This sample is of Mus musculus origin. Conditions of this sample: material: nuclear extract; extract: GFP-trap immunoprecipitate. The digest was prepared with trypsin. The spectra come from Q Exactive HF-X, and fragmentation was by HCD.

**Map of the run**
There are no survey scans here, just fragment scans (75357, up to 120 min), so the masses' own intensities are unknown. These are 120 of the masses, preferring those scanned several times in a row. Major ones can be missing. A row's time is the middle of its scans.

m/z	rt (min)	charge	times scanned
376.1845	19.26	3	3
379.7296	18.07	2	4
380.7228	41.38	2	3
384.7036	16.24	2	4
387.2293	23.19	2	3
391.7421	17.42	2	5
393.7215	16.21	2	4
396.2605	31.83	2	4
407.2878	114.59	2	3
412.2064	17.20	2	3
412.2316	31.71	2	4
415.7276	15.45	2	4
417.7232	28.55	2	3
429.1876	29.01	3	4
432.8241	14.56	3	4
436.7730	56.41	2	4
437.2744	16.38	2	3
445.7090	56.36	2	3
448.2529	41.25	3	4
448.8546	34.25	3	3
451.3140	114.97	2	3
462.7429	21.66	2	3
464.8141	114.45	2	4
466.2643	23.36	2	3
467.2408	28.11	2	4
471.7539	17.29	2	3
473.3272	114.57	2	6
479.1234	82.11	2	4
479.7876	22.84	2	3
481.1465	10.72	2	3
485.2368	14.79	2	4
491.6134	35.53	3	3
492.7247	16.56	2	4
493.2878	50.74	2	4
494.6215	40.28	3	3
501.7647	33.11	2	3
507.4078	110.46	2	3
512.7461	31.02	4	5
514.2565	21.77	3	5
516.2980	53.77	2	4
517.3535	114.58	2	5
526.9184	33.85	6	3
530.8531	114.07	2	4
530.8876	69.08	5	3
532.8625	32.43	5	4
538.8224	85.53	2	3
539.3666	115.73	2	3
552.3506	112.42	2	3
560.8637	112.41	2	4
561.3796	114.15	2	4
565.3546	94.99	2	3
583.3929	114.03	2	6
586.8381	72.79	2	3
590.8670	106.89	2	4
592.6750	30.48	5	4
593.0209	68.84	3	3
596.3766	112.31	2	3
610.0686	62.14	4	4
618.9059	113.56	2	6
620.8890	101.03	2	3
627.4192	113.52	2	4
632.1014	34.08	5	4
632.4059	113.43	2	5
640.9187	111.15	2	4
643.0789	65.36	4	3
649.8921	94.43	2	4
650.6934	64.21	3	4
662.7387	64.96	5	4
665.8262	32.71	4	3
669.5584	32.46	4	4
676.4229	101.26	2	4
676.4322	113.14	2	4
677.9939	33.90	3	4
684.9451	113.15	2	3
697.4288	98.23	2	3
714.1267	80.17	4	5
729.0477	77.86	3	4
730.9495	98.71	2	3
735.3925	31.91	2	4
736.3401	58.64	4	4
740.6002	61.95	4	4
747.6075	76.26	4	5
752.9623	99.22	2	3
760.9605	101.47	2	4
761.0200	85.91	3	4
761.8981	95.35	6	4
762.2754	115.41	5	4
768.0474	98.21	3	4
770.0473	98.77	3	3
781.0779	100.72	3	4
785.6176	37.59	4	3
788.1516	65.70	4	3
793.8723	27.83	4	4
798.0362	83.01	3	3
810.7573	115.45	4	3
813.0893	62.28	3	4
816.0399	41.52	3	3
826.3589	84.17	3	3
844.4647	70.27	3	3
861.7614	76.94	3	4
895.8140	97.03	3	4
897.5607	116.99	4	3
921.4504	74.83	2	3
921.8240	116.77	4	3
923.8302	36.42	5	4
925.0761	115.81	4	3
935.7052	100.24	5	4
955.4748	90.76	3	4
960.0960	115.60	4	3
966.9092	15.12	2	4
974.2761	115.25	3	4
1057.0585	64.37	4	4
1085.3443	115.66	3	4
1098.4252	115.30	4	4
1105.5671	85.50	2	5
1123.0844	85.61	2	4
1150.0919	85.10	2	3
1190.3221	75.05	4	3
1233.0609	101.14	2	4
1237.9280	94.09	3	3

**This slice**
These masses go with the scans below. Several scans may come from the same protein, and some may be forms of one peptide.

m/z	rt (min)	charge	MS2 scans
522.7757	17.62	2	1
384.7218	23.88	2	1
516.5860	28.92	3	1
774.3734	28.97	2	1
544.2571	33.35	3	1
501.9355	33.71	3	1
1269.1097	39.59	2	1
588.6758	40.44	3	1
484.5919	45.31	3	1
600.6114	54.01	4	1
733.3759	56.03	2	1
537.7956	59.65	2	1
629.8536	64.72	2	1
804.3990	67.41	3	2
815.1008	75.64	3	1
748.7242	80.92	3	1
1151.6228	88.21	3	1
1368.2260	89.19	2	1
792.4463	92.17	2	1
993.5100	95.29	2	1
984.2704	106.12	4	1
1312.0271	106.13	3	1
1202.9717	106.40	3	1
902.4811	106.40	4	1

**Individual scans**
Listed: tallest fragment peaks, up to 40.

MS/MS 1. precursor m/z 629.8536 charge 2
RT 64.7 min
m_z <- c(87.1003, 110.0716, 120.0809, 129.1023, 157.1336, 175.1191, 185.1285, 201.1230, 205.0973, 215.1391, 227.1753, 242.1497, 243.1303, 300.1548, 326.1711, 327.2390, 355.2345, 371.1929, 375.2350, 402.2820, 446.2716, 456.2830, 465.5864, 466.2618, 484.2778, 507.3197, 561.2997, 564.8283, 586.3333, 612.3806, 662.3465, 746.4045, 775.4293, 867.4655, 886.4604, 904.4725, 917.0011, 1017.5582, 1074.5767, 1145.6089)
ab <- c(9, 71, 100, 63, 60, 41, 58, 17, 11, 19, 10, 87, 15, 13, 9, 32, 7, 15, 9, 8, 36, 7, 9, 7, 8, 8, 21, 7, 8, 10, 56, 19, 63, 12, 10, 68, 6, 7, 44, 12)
Ions assigned: 175.12 [y1]; 375.24 [y3]; 446.27 [y4]; 561.30 [y5]; 662.35 [y6]; 775.43 [y7]; 904.47 [y8]; 1017.56 [y9]; 1074.58 [y10]; 1145.61 [y11]; 185.13 [b2]; 242.15 [b3]; 355.23 [b4]; 484.28 [b5]; 886.46 [y8-H2O]; 466.26 [b5-H2O]; 157.13 [a2]; 327.24 [a4]; 456.28 [a5]; 201.12 [internal SL]; 215.14 [internal LT]; 300.15 [internal GLE]; 371.19 [internal AGLE]
Top hit: LAGLELTDASLR, probability 99%
From: F-box/LRR-repeat protein 19 (Fbxl19, Q6PB97)

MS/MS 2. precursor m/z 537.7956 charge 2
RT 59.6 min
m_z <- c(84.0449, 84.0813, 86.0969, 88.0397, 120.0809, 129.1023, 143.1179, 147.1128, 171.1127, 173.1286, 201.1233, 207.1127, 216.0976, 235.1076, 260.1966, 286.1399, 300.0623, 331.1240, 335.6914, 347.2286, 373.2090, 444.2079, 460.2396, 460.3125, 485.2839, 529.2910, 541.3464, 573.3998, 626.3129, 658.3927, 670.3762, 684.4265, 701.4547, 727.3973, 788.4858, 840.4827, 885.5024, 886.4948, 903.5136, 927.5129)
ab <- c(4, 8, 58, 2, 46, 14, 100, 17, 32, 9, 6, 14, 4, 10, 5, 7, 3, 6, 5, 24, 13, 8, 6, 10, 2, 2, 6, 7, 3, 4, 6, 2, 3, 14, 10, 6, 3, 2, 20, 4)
Ions assigned: 147.11 [y1]; 373.21 [y3]; 460.24 [y4]; 670.38 [y6]; 335.69 [y6 2+]; 727.40 [y7]; 840.48 [y8]; 927.51 [y9]; 235.11 [b2]; 129.10 [y1-H2O]; 207.11 [a2]; 84.04 [Imm-E-H2O]; 84.08 [Imm-K-NH3]; 86.10 [Imm-L/I]; 120.08 [Imm-F]
Top hit: FSLGPLSPEK, probability 99%
From: Proline/serine-rich coiled-coil protein 1 (Psrc1, Q9D0P7)

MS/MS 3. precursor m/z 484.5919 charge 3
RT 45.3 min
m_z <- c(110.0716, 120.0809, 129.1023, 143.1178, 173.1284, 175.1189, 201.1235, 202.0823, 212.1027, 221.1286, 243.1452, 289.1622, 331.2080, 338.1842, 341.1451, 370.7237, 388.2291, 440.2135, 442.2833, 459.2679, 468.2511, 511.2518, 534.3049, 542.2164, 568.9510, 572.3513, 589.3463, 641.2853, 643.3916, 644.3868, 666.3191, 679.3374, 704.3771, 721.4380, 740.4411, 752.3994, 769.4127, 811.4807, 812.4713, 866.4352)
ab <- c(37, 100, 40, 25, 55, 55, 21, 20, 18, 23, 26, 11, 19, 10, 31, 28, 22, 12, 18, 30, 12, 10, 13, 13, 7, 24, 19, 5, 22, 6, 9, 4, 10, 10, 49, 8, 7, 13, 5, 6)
Ions assigned: 175.12 [y1]; 331.21 [y3]; 459.27 [y4]; 572.35 [y5]; 643.39 [y6]; 740.44 [y7]; 370.72 [y7 2+]; 811.48 [y8]; 202.08 [b2]; 542.22 [b5]; 641.29 [b6]; 341.15 [internal PNE]; 440.21 [internal PNEV]; 511.25 [internal PNEVA]
Top hit: SNPNEVAPALQGVR, probability 99%
From: Proline/serine-rich coiled-coil protein 1 (Psrc1, Q9D0P7)

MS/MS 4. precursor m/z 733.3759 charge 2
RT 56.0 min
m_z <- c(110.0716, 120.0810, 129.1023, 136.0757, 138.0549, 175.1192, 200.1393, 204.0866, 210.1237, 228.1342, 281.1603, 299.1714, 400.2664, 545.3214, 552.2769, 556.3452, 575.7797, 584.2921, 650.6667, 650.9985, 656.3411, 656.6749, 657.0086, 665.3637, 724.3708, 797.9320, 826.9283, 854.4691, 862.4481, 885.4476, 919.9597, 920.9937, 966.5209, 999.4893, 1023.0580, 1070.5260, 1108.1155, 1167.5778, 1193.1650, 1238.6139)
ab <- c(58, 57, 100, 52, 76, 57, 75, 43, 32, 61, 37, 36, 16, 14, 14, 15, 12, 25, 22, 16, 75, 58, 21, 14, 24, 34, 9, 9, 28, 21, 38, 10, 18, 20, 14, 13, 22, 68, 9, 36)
Ions assigned: 175.12 [y1]; 552.28 [y4]; 665.36 [y5]; 885.45 [y7]; 999.49 [y8]; 1070.53 [y9]; 1167.58 [y10]; 584.29 [y10 2+]; 1238.61 [y11]; 228.13 [b2]; 299.17 [b3]; 575.78 [y10-NH3 2+]; 210.12 [b2-H2O]; 281.16 [b3-H2O]; 200.14 [a2]; 724.37 [prec-H2O 2+]; 120.08 [Imm-F]; 136.08 [Imm-Y]
Top hit: QVAPANGYLTFER, probability 99%
From: Suppressor APC domain-containing protein 2 (Sapcd2, Q9D818)

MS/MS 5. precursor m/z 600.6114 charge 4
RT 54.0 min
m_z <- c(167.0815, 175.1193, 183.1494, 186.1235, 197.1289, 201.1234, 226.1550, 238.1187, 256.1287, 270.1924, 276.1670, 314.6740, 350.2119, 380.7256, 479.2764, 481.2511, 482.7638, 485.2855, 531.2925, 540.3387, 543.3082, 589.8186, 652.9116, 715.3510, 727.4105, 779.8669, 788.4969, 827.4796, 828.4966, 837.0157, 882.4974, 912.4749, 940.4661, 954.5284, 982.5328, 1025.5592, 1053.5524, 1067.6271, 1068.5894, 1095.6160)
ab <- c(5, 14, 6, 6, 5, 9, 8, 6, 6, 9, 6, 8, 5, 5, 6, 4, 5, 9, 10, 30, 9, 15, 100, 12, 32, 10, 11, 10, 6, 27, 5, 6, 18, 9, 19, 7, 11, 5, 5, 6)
Ions assigned: 175.12 [y1]; 540.34 [y10 2+]; 652.91 [y12 2+]; 788.50 [y15 2+]; 837.02 [y16 2+]; 531.29 [b5]; 314.67 [b6 2+]; 727.41 [b7]; 982.53 [b10]; 1095.62 [b11]; 828.50 [y16-NH3 2+]; 482.76 [b10-H2O 2+]; 1067.63 [a11]; 197.13 [internal PV]; 226.16 [internal PK]; 238.12 [internal PSA-H2O]; 256.13 [internal PSA]; 270.19 [internal RL]
Top hit: SSSRLPVPSAIPKPATRVPLIGR, probability 90%
From: Proline/serine-rich coiled-coil protein 1 (Psrc1, Q9D0P7)

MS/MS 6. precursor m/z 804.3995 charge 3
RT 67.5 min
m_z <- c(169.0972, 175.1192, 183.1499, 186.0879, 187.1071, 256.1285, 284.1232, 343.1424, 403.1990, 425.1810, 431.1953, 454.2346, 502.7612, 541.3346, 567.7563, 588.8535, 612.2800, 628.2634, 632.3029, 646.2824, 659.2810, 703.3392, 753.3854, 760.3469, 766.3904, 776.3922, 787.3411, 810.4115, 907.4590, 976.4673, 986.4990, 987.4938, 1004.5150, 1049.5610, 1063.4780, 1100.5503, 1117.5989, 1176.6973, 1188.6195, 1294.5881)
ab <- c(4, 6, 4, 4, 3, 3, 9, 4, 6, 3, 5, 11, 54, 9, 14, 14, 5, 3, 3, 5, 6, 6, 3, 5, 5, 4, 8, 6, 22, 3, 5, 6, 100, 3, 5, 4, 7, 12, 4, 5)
Ions assigned: 175.12 [y1]; 753.39 [y7]; 810.41 [y8]; 907.46 [y9]; 454.23 [y9 2+]; 1004.52 [y10]; 502.76 [y10 2+]; 1117.60 [y11]; 187.11 [b2]; 760.35 [b9]; 1294.59 [b15]; 986.50 [y10-H2O]; 987.49 [y10-NH3]; 169.10 [b2-H2O]; 256.13 [b3-H2O]; 1063.48 [b12-H2O]; 403.20 [internal SPAF]
Top hit: VSSSSGSPAFSSAAALPPGSYASLGR, probability 90%
From: CLIP-associating protein 1 (Clasp1, Q80TV8)

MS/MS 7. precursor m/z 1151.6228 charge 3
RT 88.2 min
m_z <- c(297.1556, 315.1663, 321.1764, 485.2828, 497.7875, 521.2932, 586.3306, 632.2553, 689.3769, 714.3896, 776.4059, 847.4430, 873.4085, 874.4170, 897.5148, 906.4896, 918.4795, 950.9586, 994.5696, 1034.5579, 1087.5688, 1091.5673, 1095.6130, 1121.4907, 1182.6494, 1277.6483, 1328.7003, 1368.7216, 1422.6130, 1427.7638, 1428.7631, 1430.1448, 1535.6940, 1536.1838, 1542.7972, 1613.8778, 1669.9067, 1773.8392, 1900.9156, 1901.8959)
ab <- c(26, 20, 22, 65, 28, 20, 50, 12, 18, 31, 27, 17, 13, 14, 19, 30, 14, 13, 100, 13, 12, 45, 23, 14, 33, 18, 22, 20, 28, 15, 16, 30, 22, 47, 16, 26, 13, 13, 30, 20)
Ions assigned: 897.51 [y9]; 994.57 [y10]; 497.79 [y10 2+]; 1095.61 [y11]; 1182.65 [y12]; 1368.72 [y13]; 1542.80 [y15]; 1613.88 [b14]; 906.49 [b16 2+]; 1034.56 [b19-NH3 2+]
Top hit: ETFVLKDSPVRDLLPTVSSWSTPPPSSLAGLR, probability 90%
From: Proline/serine-rich coiled-coil protein 1 (Psrc1, Q9D0P7)

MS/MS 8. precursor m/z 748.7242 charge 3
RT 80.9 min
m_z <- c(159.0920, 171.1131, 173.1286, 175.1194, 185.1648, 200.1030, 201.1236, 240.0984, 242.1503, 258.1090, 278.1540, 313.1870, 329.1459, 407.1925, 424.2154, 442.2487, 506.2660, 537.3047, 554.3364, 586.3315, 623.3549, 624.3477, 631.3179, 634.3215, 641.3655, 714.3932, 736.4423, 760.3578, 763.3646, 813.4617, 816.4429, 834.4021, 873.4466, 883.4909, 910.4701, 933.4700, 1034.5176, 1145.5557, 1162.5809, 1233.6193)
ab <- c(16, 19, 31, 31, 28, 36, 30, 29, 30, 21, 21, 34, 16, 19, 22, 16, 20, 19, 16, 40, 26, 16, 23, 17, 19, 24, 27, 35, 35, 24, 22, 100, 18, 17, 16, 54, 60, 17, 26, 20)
Ions assigned: 278.15 [y2]; 407.19 [y3]; 506.27 [y4]; 634.32 [y5]; 763.36 [y6]; 834.40 [y7]; 933.47 [y8]; 1034.52 [y9]; 1162.58 [y10]; 1233.62 [y11]; 200.10 [b2]; 313.19 [b3]; 554.34 [b5]; 641.37 [b6]; 883.49 [b8]; 1145.56 [y10-NH3]; 424.22 [b4-NH3]; 537.30 [b5-NH3]; 623.35 [b6-H2O]; 736.44 [b7-H2O]; 171.11 [internal VA]; 173.13 [internal LS-CO]; 201.12 [internal LS]; 240.10 [internal EQ-H2O]; 242.15 [internal LQ]; 258.11 [internal EQ]; 329.15 [internal EQA]
Top hit: QALQLSIEQAQTVAEQVEMK, probability 99%
From: E3 ubiquitin-protein ligase TRIM71 (Trim71, Q1PSW8)

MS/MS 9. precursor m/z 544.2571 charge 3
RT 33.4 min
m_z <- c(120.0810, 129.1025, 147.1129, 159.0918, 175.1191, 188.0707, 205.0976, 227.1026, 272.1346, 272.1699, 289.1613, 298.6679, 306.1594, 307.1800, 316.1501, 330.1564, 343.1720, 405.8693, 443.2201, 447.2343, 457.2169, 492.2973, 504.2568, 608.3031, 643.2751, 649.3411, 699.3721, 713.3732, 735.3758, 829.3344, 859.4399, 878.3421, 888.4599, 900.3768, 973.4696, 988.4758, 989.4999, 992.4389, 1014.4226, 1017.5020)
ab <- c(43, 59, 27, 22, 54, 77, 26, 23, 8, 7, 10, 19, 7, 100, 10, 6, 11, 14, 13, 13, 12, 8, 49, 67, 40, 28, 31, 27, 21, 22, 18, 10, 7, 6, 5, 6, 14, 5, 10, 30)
Ions assigned: 147.11 [y1]; 447.23 [y4]; 504.26 [y5]; 859.44 [y9]; 988.48 [y10]; 343.17 [b3]; 457.22 [b4]; 643.28 [b6]; 829.33 [b8]; 900.38 [b9]; 1014.42 [b10]; 129.10 [y1-H2O]; 159.09 [Imm-W]
Top hit: RADNGEEGANLGGGWK, probability 99%
From: F-box/LRR-repeat protein 19 (Fbxl19, Q6PB97)

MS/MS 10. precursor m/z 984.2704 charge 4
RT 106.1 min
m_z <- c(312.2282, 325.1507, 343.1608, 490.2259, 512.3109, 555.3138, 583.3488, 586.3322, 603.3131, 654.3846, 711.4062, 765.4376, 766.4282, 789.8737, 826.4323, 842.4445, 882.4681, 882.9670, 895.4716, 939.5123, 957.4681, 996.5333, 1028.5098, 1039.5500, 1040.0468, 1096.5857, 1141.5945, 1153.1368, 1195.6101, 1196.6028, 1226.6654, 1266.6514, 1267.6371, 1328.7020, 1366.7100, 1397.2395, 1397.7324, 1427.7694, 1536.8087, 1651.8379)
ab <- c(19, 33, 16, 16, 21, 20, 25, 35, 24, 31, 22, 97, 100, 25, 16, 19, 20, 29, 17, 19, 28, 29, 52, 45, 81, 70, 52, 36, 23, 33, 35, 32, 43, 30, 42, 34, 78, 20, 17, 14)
Ions assigned: 765.44 [y7]; 1195.61 [y11]; 1266.65 [y12]; 882.47 [y17 2+]; 1039.55 [y20 2+]; 1397.24 [y27 2+]; 312.23 [b3]; 512.31 [b5]; 583.35 [b6]; 654.38 [b7]; 711.41 [b8]; 842.44 [b9]; 957.47 [b10]; 1028.51 [b11]; 1141.59 [b12]; 343.16 [internal AEAA]; 603.31 [internal PSSAFL]; 882.97 [y17 2+ iso1]; 1040.05 [y20 2+ iso1]; 1397.73 [y27 2+ iso1]
Top hit: VVLAEAAGMDALPSSAFLLSNLLDAVVATAEEPPPKNGR, probability 90%
From: E3 ubiquitin-protein ligase TRIM71 (Trim71, Q1PSW8)

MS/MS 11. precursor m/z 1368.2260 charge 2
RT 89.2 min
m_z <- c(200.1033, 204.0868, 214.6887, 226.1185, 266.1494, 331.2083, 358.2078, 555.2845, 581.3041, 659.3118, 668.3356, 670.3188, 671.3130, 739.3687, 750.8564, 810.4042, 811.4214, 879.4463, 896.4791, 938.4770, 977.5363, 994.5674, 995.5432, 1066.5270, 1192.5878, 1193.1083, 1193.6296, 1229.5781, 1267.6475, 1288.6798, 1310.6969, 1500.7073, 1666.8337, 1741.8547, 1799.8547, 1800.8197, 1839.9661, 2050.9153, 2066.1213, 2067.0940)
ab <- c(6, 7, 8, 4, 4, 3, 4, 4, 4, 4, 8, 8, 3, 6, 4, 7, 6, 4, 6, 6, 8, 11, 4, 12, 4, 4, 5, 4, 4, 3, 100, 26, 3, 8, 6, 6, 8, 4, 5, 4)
Ions assigned: 994.57 [y10]; 1839.97 [y18]; 2066.12 [y20]; 1310.70 [y25 2+]; 555.28 [b5]; 670.32 [b6]; 896.48 [b8]; 1193.63 [b11]; 1741.85 [b16]; 977.54 [y10-NH3]; 879.45 [b8-NH3]
Top hit: DSPVRDLLPTVSSWSTPPPSSLAGLR, probability 60%
From: Proline/serine-rich coiled-coil protein 1 (Psrc1, Q9D0P7), if the peptide is right

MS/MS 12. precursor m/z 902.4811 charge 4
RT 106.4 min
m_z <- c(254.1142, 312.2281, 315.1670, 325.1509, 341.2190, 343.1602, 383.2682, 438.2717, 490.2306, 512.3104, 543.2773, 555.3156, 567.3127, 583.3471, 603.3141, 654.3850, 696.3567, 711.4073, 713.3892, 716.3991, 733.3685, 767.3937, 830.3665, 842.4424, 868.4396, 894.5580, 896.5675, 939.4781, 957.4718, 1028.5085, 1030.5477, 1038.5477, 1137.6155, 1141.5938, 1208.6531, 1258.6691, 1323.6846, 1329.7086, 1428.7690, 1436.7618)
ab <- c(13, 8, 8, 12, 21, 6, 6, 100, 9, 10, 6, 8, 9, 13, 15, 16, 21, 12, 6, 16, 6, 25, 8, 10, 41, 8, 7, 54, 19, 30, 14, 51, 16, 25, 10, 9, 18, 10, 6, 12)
Compared with scan 10, this peptide measures about 327.16 Da lighter. Recurring here: that scan's b5, b6, b7, b8, b9, b10, b11 and b12. Moved by the same mass: scan 10's y7 to 438.27 (y4 here), y11 to 868.44 (y8 here), y12 to 939.48 (y9 here).
Ions assigned: 341.22 [y3]; 438.27 [y4]; 567.31 [y5]; 696.36 [y6]; 767.39 [y7]; 868.44 [y8]; 939.48 [y9]; 1038.55 [y10]; 1137.62 [y11]; 1208.65 [y12]; 1323.68 [y13]; 1436.76 [y14]; 312.23 [b3]; 383.27 [b4]; 512.31 [b5]; 583.35 [b6]; 654.39 [b7]; 711.41 [b8]; 842.44 [b9]; 957.47 [b10]; 1028.51 [b11]; 1141.59 [b12]; 315.17 [internal LSN]; 343.16 [internal AEAA]; 490.23 [internal PSSAF]; 603.31 [internal PSSAFL]
Top hit: VVLAEAAGMDALPSSAFLLSNLLDAVVATAEEPPPK, probability 99%
From: E3 ubiquitin-protein ligase TRIM71 (Trim71, Q1PSW8)

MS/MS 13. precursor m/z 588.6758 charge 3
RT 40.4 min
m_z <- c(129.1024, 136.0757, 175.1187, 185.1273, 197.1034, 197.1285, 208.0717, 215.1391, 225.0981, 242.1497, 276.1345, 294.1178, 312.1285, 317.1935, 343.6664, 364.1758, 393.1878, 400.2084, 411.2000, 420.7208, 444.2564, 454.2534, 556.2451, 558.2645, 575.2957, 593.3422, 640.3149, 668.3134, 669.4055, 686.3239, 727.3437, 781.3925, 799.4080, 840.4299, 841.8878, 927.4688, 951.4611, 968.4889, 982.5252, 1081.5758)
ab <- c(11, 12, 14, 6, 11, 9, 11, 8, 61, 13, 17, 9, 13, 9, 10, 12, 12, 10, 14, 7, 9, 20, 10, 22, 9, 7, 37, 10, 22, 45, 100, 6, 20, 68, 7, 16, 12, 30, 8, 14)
Ions assigned: 175.12 [y1]; 444.26 [y4]; 669.41 [y6]; 982.53 [b10]
Top hit: SSSRLPVPSAIPKPATR, probability 90%
From: Proline/serine-rich coiled-coil protein 1 (Psrc1, Q9D0P7)

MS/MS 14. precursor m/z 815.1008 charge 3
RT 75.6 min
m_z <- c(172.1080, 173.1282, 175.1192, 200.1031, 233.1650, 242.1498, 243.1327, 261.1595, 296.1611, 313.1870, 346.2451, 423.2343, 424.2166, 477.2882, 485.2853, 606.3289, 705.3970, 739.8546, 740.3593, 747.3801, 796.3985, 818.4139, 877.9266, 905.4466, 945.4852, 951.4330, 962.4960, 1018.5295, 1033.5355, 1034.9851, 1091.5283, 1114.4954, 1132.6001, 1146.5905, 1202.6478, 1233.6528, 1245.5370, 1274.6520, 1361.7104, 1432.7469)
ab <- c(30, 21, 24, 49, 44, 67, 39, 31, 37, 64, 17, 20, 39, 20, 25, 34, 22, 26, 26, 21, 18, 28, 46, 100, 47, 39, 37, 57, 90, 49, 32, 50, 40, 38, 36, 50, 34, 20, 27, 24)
Against scan 8, this peptide measures about 199.13 Da heavier. The peaks in common include that scan's b2 and b3. Moved by the same mass: scan 8's y2 to 477.29 (y4 here), y3 to 606.33 (y5 here), y4 to 705.40 (y6 here), y6 to 962.50 (y8 here), y7 to 1033.54 (y9 here).
Ions assigned: 346.25 [y3]; 477.29 [y4]; 606.33 [y5]; 705.40 [y6]; 962.50 [y8]; 1033.54 [y9]; 1132.60 [y10]; 1233.65 [y11]; 1361.71 [y12]; 1432.75 [y13]; 945.49 [y17 2+]; 200.10 [b2]; 313.19 [b3]; 296.16 [b3-NH3]; 423.23 [b4-H2O]; 424.22 [b4-NH3]; 172.11 [a2]; 242.15 [internal LQ]; 243.13 [internal IE]
Top hit: QALQLSIEQAQTVAEQVEMKAK, probability 99%
From: E3 ubiquitin-protein ligase TRIM71 (Trim71, Q1PSW8)

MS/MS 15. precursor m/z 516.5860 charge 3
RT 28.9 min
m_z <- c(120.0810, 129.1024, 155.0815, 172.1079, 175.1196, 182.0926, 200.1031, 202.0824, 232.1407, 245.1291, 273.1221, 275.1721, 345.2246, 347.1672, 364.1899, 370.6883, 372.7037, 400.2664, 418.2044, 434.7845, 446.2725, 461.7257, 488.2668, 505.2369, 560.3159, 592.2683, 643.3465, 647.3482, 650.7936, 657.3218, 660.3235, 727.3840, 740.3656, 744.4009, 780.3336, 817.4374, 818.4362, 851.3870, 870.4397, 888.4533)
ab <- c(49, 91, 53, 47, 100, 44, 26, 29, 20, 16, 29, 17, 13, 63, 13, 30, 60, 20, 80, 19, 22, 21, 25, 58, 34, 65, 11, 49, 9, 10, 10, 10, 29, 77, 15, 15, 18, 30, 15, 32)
Ions assigned: 175.12 [y1]; 232.14 [y2]; 345.22 [y3]; 446.27 [y4]; 560.32 [y5]; 647.35 [y6]; 744.40 [y7]; 372.70 [y7 2+]; 888.45 [y9]; 202.08 [b2]; 364.19 [y7-NH3 2+]; 870.44 [y9-H2O]; 273.12 [internal NTG]
Top hit: NSSNTGVGSPSNTIGR, probability 99%
From: CLIP-associating protein 1 (Clasp1, Q80TV8)

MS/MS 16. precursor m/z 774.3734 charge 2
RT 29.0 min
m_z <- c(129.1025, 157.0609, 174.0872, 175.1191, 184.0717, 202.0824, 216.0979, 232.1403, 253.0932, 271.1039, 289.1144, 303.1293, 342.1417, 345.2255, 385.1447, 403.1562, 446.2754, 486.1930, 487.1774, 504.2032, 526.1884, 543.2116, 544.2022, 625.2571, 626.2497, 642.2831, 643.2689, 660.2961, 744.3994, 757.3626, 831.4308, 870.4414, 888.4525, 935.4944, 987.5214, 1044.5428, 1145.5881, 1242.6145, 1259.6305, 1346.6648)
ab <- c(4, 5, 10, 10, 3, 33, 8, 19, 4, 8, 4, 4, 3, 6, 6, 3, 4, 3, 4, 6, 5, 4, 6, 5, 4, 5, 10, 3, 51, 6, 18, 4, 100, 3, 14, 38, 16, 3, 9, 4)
Same neutral mass as scan 15, in a different charge state and at about the same time. The peaks in common include that scan's b2, y1, y2, y3, y4, y7 and y9.
Ions assigned: 175.12 [y1]; 232.14 [y2]; 345.23 [y3]; 446.28 [y4]; 744.40 [y7]; 831.43 [y8]; 888.45 [y9]; 987.52 [y10]; 1044.54 [y11]; 1145.59 [y12]; 1259.63 [y13]; 1346.66 [y14]; 202.08 [b2]; 289.11 [b3]; 403.16 [b4]; 504.20 [b5]; 660.30 [b7]; 870.44 [y9-H2O]; 1242.61 [y13-NH3]; 184.07 [b2-H2O]; 271.10 [b3-H2O]; 385.14 [b4-H2O]; 486.19 [b5-H2O]; 487.18 [b5-NH3]; 543.21 [b6-H2O]; 544.20 [b6-NH3]; 642.28 [b7-H2O]; 643.27 [b7-NH3]; 174.09 [a2]; 216.10 [internal NT]; 303.13 [internal SNT]
Top hit: NSSNTGVGSPSNTIGR, probability 99%
From: CLIP-associating protein 1 (Clasp1, Q80TV8)

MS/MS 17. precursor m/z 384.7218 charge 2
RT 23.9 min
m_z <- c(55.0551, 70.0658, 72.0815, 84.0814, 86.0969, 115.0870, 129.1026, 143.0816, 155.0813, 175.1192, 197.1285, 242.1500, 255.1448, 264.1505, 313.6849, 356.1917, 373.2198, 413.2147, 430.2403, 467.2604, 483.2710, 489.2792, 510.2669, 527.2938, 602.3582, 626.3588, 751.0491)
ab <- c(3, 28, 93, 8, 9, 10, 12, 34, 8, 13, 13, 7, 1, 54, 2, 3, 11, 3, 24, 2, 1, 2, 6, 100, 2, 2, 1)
Ions assigned: 175.12 [y1]; 373.22 [y3]; 430.24 [y4]; 527.29 [y5]; 264.15 [y5 2+]; 626.36 [y6]; 313.68 [y6 2+]; 143.08 [b2]; 242.15 [b3]; 356.19 [y3-NH3]; 413.21 [y4-NH3]; 510.27 [y5-NH3]; 255.14 [y5-H2O 2+]; 115.09 [a2]; 155.08 [internal PG]; 197.13 [internal VP]; 70.07 [Imm-P]; 72.08 [Imm-V]
Top hit: AAVPGPTR, probability 99%
From: Proline/serine-rich coiled-coil protein 1 (Psrc1, Q9D0P7)

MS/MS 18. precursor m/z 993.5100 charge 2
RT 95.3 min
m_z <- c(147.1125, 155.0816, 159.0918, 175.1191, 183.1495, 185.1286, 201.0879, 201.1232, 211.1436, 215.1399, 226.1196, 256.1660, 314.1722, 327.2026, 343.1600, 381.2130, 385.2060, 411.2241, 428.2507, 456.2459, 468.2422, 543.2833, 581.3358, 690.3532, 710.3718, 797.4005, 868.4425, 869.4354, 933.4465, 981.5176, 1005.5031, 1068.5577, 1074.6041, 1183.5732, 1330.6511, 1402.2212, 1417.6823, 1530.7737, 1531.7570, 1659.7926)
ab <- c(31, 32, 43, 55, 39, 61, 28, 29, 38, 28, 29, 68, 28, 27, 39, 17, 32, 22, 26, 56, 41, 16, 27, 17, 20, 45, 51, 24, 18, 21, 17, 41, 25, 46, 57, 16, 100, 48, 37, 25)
Ions assigned: 147.11 [y1]; 381.21 [y3]; 468.24 [y4]; 581.34 [y5]; 710.37 [y6]; 797.40 [y7]; 868.44 [y8]; 981.52 [y9]; 1068.56 [y10]; 1183.57 [y11]; 1330.65 [y12]; 1417.68 [y13]; 1530.77 [y14]; 1659.79 [y15]; 185.13 [b2]; 256.17 [b3]; 327.20 [b4]; 456.25 [b5]; 428.25 [a5]; 201.09 [internal AE]; 201.12 [internal LS]; 314.17 [internal AEL]; 343.16 [internal AAAE]; 385.21 [internal AAEL]
Top hit: LAAAELSFDSLASELSFSK, probability 99%
From: Spatacsin (Spg11, Q3UHA3)

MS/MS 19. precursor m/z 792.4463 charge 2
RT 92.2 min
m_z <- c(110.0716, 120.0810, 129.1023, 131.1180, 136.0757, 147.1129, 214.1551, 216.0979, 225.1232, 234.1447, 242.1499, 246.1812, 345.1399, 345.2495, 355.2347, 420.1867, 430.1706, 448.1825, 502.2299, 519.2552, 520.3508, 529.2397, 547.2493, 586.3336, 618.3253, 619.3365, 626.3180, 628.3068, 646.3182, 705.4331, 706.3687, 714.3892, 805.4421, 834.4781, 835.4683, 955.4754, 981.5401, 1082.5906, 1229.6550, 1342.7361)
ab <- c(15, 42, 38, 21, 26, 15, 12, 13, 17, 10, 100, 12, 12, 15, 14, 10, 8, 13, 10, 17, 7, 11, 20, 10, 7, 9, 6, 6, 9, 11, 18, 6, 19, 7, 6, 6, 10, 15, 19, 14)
Ions assigned: 147.11 [y1]; 520.35 [y4]; 705.43 [y6]; 834.48 [y7]; 981.54 [y8]; 1082.59 [y9]; 1229.66 [y10]; 1342.74 [y11]; 242.15 [b2]; 355.23 [b3]; 129.10 [y1-H2O]; 225.12 [b2-NH3]; 214.16 [a2]; 120.08 [Imm-F]
Top hit: IQIFTFEGQFLLK, probability 99%
From: E3 ubiquitin-protein ligase TRIM71 (Trim71, Q1PSW8)

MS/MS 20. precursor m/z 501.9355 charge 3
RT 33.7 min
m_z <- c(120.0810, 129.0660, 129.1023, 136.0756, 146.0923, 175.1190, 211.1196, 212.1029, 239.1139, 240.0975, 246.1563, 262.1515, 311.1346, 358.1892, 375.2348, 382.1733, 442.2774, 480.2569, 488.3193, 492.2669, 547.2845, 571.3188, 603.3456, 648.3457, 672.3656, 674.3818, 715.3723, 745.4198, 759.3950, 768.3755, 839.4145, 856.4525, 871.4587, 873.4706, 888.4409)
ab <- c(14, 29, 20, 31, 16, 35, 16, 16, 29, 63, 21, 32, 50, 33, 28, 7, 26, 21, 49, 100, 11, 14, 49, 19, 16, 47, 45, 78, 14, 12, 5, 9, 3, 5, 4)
Ions assigned: 175.12 [y1]; 442.28 [y4]; 571.32 [y5]; 672.37 [y6]; 759.40 [y7]; 856.45 [y8]; 480.26 [b5]; 648.35 [b7]
Top hit: LSHAAPAPSTEGLPR, probability 99%
From: Suppressor APC domain-containing protein 2 (Sapcd2, Q9D818)
Likely also present: QQAADLISR/2 at m/z 501.27, with 262.15 [y2]; 375.23 [y3]; 488.32 [y4]; 603.35 [y5]; 674.38 [y6]; 745.42 [y7]

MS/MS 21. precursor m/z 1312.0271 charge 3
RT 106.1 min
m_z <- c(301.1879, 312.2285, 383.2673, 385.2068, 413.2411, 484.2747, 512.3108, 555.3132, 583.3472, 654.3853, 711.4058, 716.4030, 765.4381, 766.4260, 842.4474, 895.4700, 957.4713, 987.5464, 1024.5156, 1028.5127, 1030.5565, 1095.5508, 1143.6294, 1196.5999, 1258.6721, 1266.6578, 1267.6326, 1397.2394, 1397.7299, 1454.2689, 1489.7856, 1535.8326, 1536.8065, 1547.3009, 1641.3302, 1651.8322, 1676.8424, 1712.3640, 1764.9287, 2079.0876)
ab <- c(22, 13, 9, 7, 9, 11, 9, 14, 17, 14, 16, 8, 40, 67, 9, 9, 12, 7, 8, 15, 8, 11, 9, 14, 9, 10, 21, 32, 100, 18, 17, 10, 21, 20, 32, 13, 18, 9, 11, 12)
Same neutral mass as scan 10, at another charge and at about the same time. Shared peaks include scan 10's b7, b8, b9, b10, b11, y7, y12 and y27 2+.
Ions assigned: 765.44 [y7]; 1266.66 [y12]; 1535.83 [y15]; 1397.24 [y27 2+]; 312.23 [b3]; 383.27 [b4]; 512.31 [b5]; 583.35 [b6]; 654.39 [b7]; 711.41 [b8]; 842.45 [b9]; 957.47 [b10]; 1028.51 [b11]; 1030.56 [y20-H2O 2+]; 1143.63 [y22-H2O 2+]; 385.21 [internal LAEA]; 413.24 [internal VLAE]; 1397.73 [y27 2+ iso1]
Top hit: VVLAEAAGMDALPSSAFLLSNLLDAVVATAEEPPPKNGR, probability 90%
From: E3 ubiquitin-protein ligase TRIM71 (Trim71, Q1PSW8)

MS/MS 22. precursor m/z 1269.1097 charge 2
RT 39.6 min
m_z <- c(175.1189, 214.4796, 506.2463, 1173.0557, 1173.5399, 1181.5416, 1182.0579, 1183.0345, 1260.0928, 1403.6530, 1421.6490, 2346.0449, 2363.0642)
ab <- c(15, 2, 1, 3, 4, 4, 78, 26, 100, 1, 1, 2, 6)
Ions assigned: 175.12 [y1]; 1260.09 [prec-NH3 2+]
Top hit: QPFNPAEESQTFLQLTALCQDR via the M+1 peak, probability 55%
From: Spatacsin (Spg11, Q3UHA3), if the peptide is right

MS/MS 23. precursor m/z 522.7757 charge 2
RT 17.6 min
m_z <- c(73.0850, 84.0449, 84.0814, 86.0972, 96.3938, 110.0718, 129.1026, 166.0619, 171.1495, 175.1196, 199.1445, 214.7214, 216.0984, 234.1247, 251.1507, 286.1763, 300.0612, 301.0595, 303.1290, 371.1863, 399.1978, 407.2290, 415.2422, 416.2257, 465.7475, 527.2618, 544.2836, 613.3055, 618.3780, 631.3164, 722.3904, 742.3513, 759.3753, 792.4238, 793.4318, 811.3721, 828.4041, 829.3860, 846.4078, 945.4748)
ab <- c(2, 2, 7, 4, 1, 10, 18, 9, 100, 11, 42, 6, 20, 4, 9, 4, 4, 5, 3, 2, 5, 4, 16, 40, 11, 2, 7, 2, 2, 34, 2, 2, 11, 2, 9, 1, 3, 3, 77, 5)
Ions assigned: 175.12 [y1]; 416.23 [y4]; 544.28 [y5]; 631.32 [y6]; 759.38 [y7]; 846.41 [y8]; 945.47 [y9]; 199.14 [b2]; 286.18 [b3]; 399.20 [y4-NH3]; 527.26 [y5-NH3]; 613.31 [y6-H2O]; 742.35 [y7-NH3]; 371.19 [y7-H2O 2+]; 828.40 [y8-H2O]; 829.39 [y8-NH3]; 171.15 [a2]; 216.10 [internal SQ]; 303.13 [internal SQS]; 84.04 [Imm-Q-NH3]
Top hit: VVSQSQPGSR, probability 99%
From: a variant or close relative of CLIP-associating protein 1 (Clasp1, Q80TV8)

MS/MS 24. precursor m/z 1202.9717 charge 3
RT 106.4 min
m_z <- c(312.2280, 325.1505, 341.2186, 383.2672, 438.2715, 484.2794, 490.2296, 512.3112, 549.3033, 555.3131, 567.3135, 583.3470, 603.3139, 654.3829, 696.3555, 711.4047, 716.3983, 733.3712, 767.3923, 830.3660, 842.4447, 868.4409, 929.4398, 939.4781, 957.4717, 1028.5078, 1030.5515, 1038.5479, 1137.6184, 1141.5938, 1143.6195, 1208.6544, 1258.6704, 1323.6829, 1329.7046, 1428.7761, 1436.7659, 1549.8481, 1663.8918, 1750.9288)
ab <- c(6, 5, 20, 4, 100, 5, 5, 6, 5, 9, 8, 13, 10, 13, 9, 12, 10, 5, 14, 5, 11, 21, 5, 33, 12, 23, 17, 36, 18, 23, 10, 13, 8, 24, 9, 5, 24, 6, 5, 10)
The same neutral mass as scan 12, in a different charge state and at about the same time. Recurring here: that scan's y7, y8, y9, y10, y11, y12, y13 and y14.
Ions assigned: 341.22 [y3]; 438.27 [y4]; 567.31 [y5]; 696.36 [y6]; 767.39 [y7]; 868.44 [y8]; 939.48 [y9]; 1038.55 [y10]; 1137.62 [y11]; 1208.65 [y12]; 1323.68 [y13]; 1436.77 [y14]; 1549.85 [y15]; 1663.89 [y16]; 1750.93 [y17]; 312.23 [b3]; 383.27 [b4]; 512.31 [b5]; 583.35 [b6]; 654.38 [b7]; 711.40 [b8]; 842.44 [b9]; 957.47 [b10]; 1028.51 [b11]; 1141.59 [b12]; 549.30 [y5-H2O]; 490.23 [internal PSSAF]; 603.31 [internal PSSAFL]
Top hit: VVLAEAAGMDALPSSAFLLSNLLDAVVATAEEPPPK, probability 99%
From: E3 ubiquitin-protein ligase TRIM71 (Trim71, Q1PSW8)

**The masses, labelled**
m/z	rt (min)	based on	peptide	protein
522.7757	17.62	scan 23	VVSQSQPGSR	a variant or close relative of Clasp1
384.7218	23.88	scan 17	AAVPGPTR	Psrc1
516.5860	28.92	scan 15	NSSNTGVGSPSNTIGR	Clasp1
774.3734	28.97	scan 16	NSSNTGVGSPSNTIGR	Clasp1
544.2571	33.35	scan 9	RADNGEEGANLGGGWK	Fbxl19
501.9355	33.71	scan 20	LSHAAPAPSTEGLPR	Sapcd2
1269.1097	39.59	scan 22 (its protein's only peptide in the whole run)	QPFNPAEESQTFLQLTALCQDR via the M+1 peak (uncertain)	Spg11, if the peptide is right (rests on one peptide)
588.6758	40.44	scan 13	SSSRLPVPSAIPKPATR	Psrc1
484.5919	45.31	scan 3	SNPNEVAPALQGVR	Psrc1
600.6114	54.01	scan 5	SSSRLPVPSAIPKPATRVPLIGR	Psrc1
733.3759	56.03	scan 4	QVAPANGYLTFER	Sapcd2
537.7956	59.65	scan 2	FSLGPLSPEK	Psrc1
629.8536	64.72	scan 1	LAGLELTDASLR	Fbxl19
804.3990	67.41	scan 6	VSSSSGSPAFSSAAALPPGSYASLGR	Clasp1
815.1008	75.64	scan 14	QALQLSIEQAQTVAEQVEMKAK	Trim71
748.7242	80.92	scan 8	QALQLSIEQAQTVAEQVEMK	Trim71
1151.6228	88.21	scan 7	ETFVLKDSPVRDLLPTVSSWSTPPPSSLAGLR	Psrc1
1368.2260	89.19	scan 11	DSPVRDLLPTVSSWSTPPPSSLAGLR (uncertain)	Psrc1, if the peptide is right
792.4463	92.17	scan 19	IQIFTFEGQFLLK	Trim71
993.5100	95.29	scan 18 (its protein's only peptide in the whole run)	LAAAELSFDSLASELSFSK	Spg11 (rests on one peptide)
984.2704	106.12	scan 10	VVLAEAAGMDALPSSAFLLSNLLDAVVATAEEPPPKNGR	Trim71
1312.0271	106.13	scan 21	VVLAEAAGMDALPSSAFLLSNLLDAVVATAEEPPPKNGR	Trim71
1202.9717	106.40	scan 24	VVLAEAAGMDALPSSAFLLSNLLDAVVATAEEPPPK	Trim71
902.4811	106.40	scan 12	VVLAEAAGMDALPSSAFLLSNLLDAVVATAEEPPPK	Trim71

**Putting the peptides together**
- Scans 1 and 9: 2 peptides of F-box/LRR-repeat protein 19 (Fbxl19, Q6PB97). These scans cover residues 146-161 and 559-570 of its 674 residues.
- Scans 2, 3, 5, 7, 13 and 17: 6 peptides of Proline/serine-rich coiled-coil protein 1 (Psrc1, Q9D0P7). These scans cover residues 50-73, 117-148, 240-262 and 322-329 of its 329 residues. Scan 11 may belong here too.
- Scans 4 and 20: 2 peptides of Suppressor APC domain-containing protein 2 (Sapcd2, Q9D818). These scans cover residues 12-26 and 74-86 of its 391 residues.
- Scans 6, 15, 16 and 23: 3 peptides of CLIP-associating protein 1 (Clasp1, Q80TV8) or of its close relatives.
- Scans 8, 10, 12, 14, 19, 21 and 24: 5 peptides of E3 ubiquitin-protein ligase TRIM71 (Trim71, Q1PSW8). These scans cover residues 97-135, 324-345 and 664-676 of its 855 residues.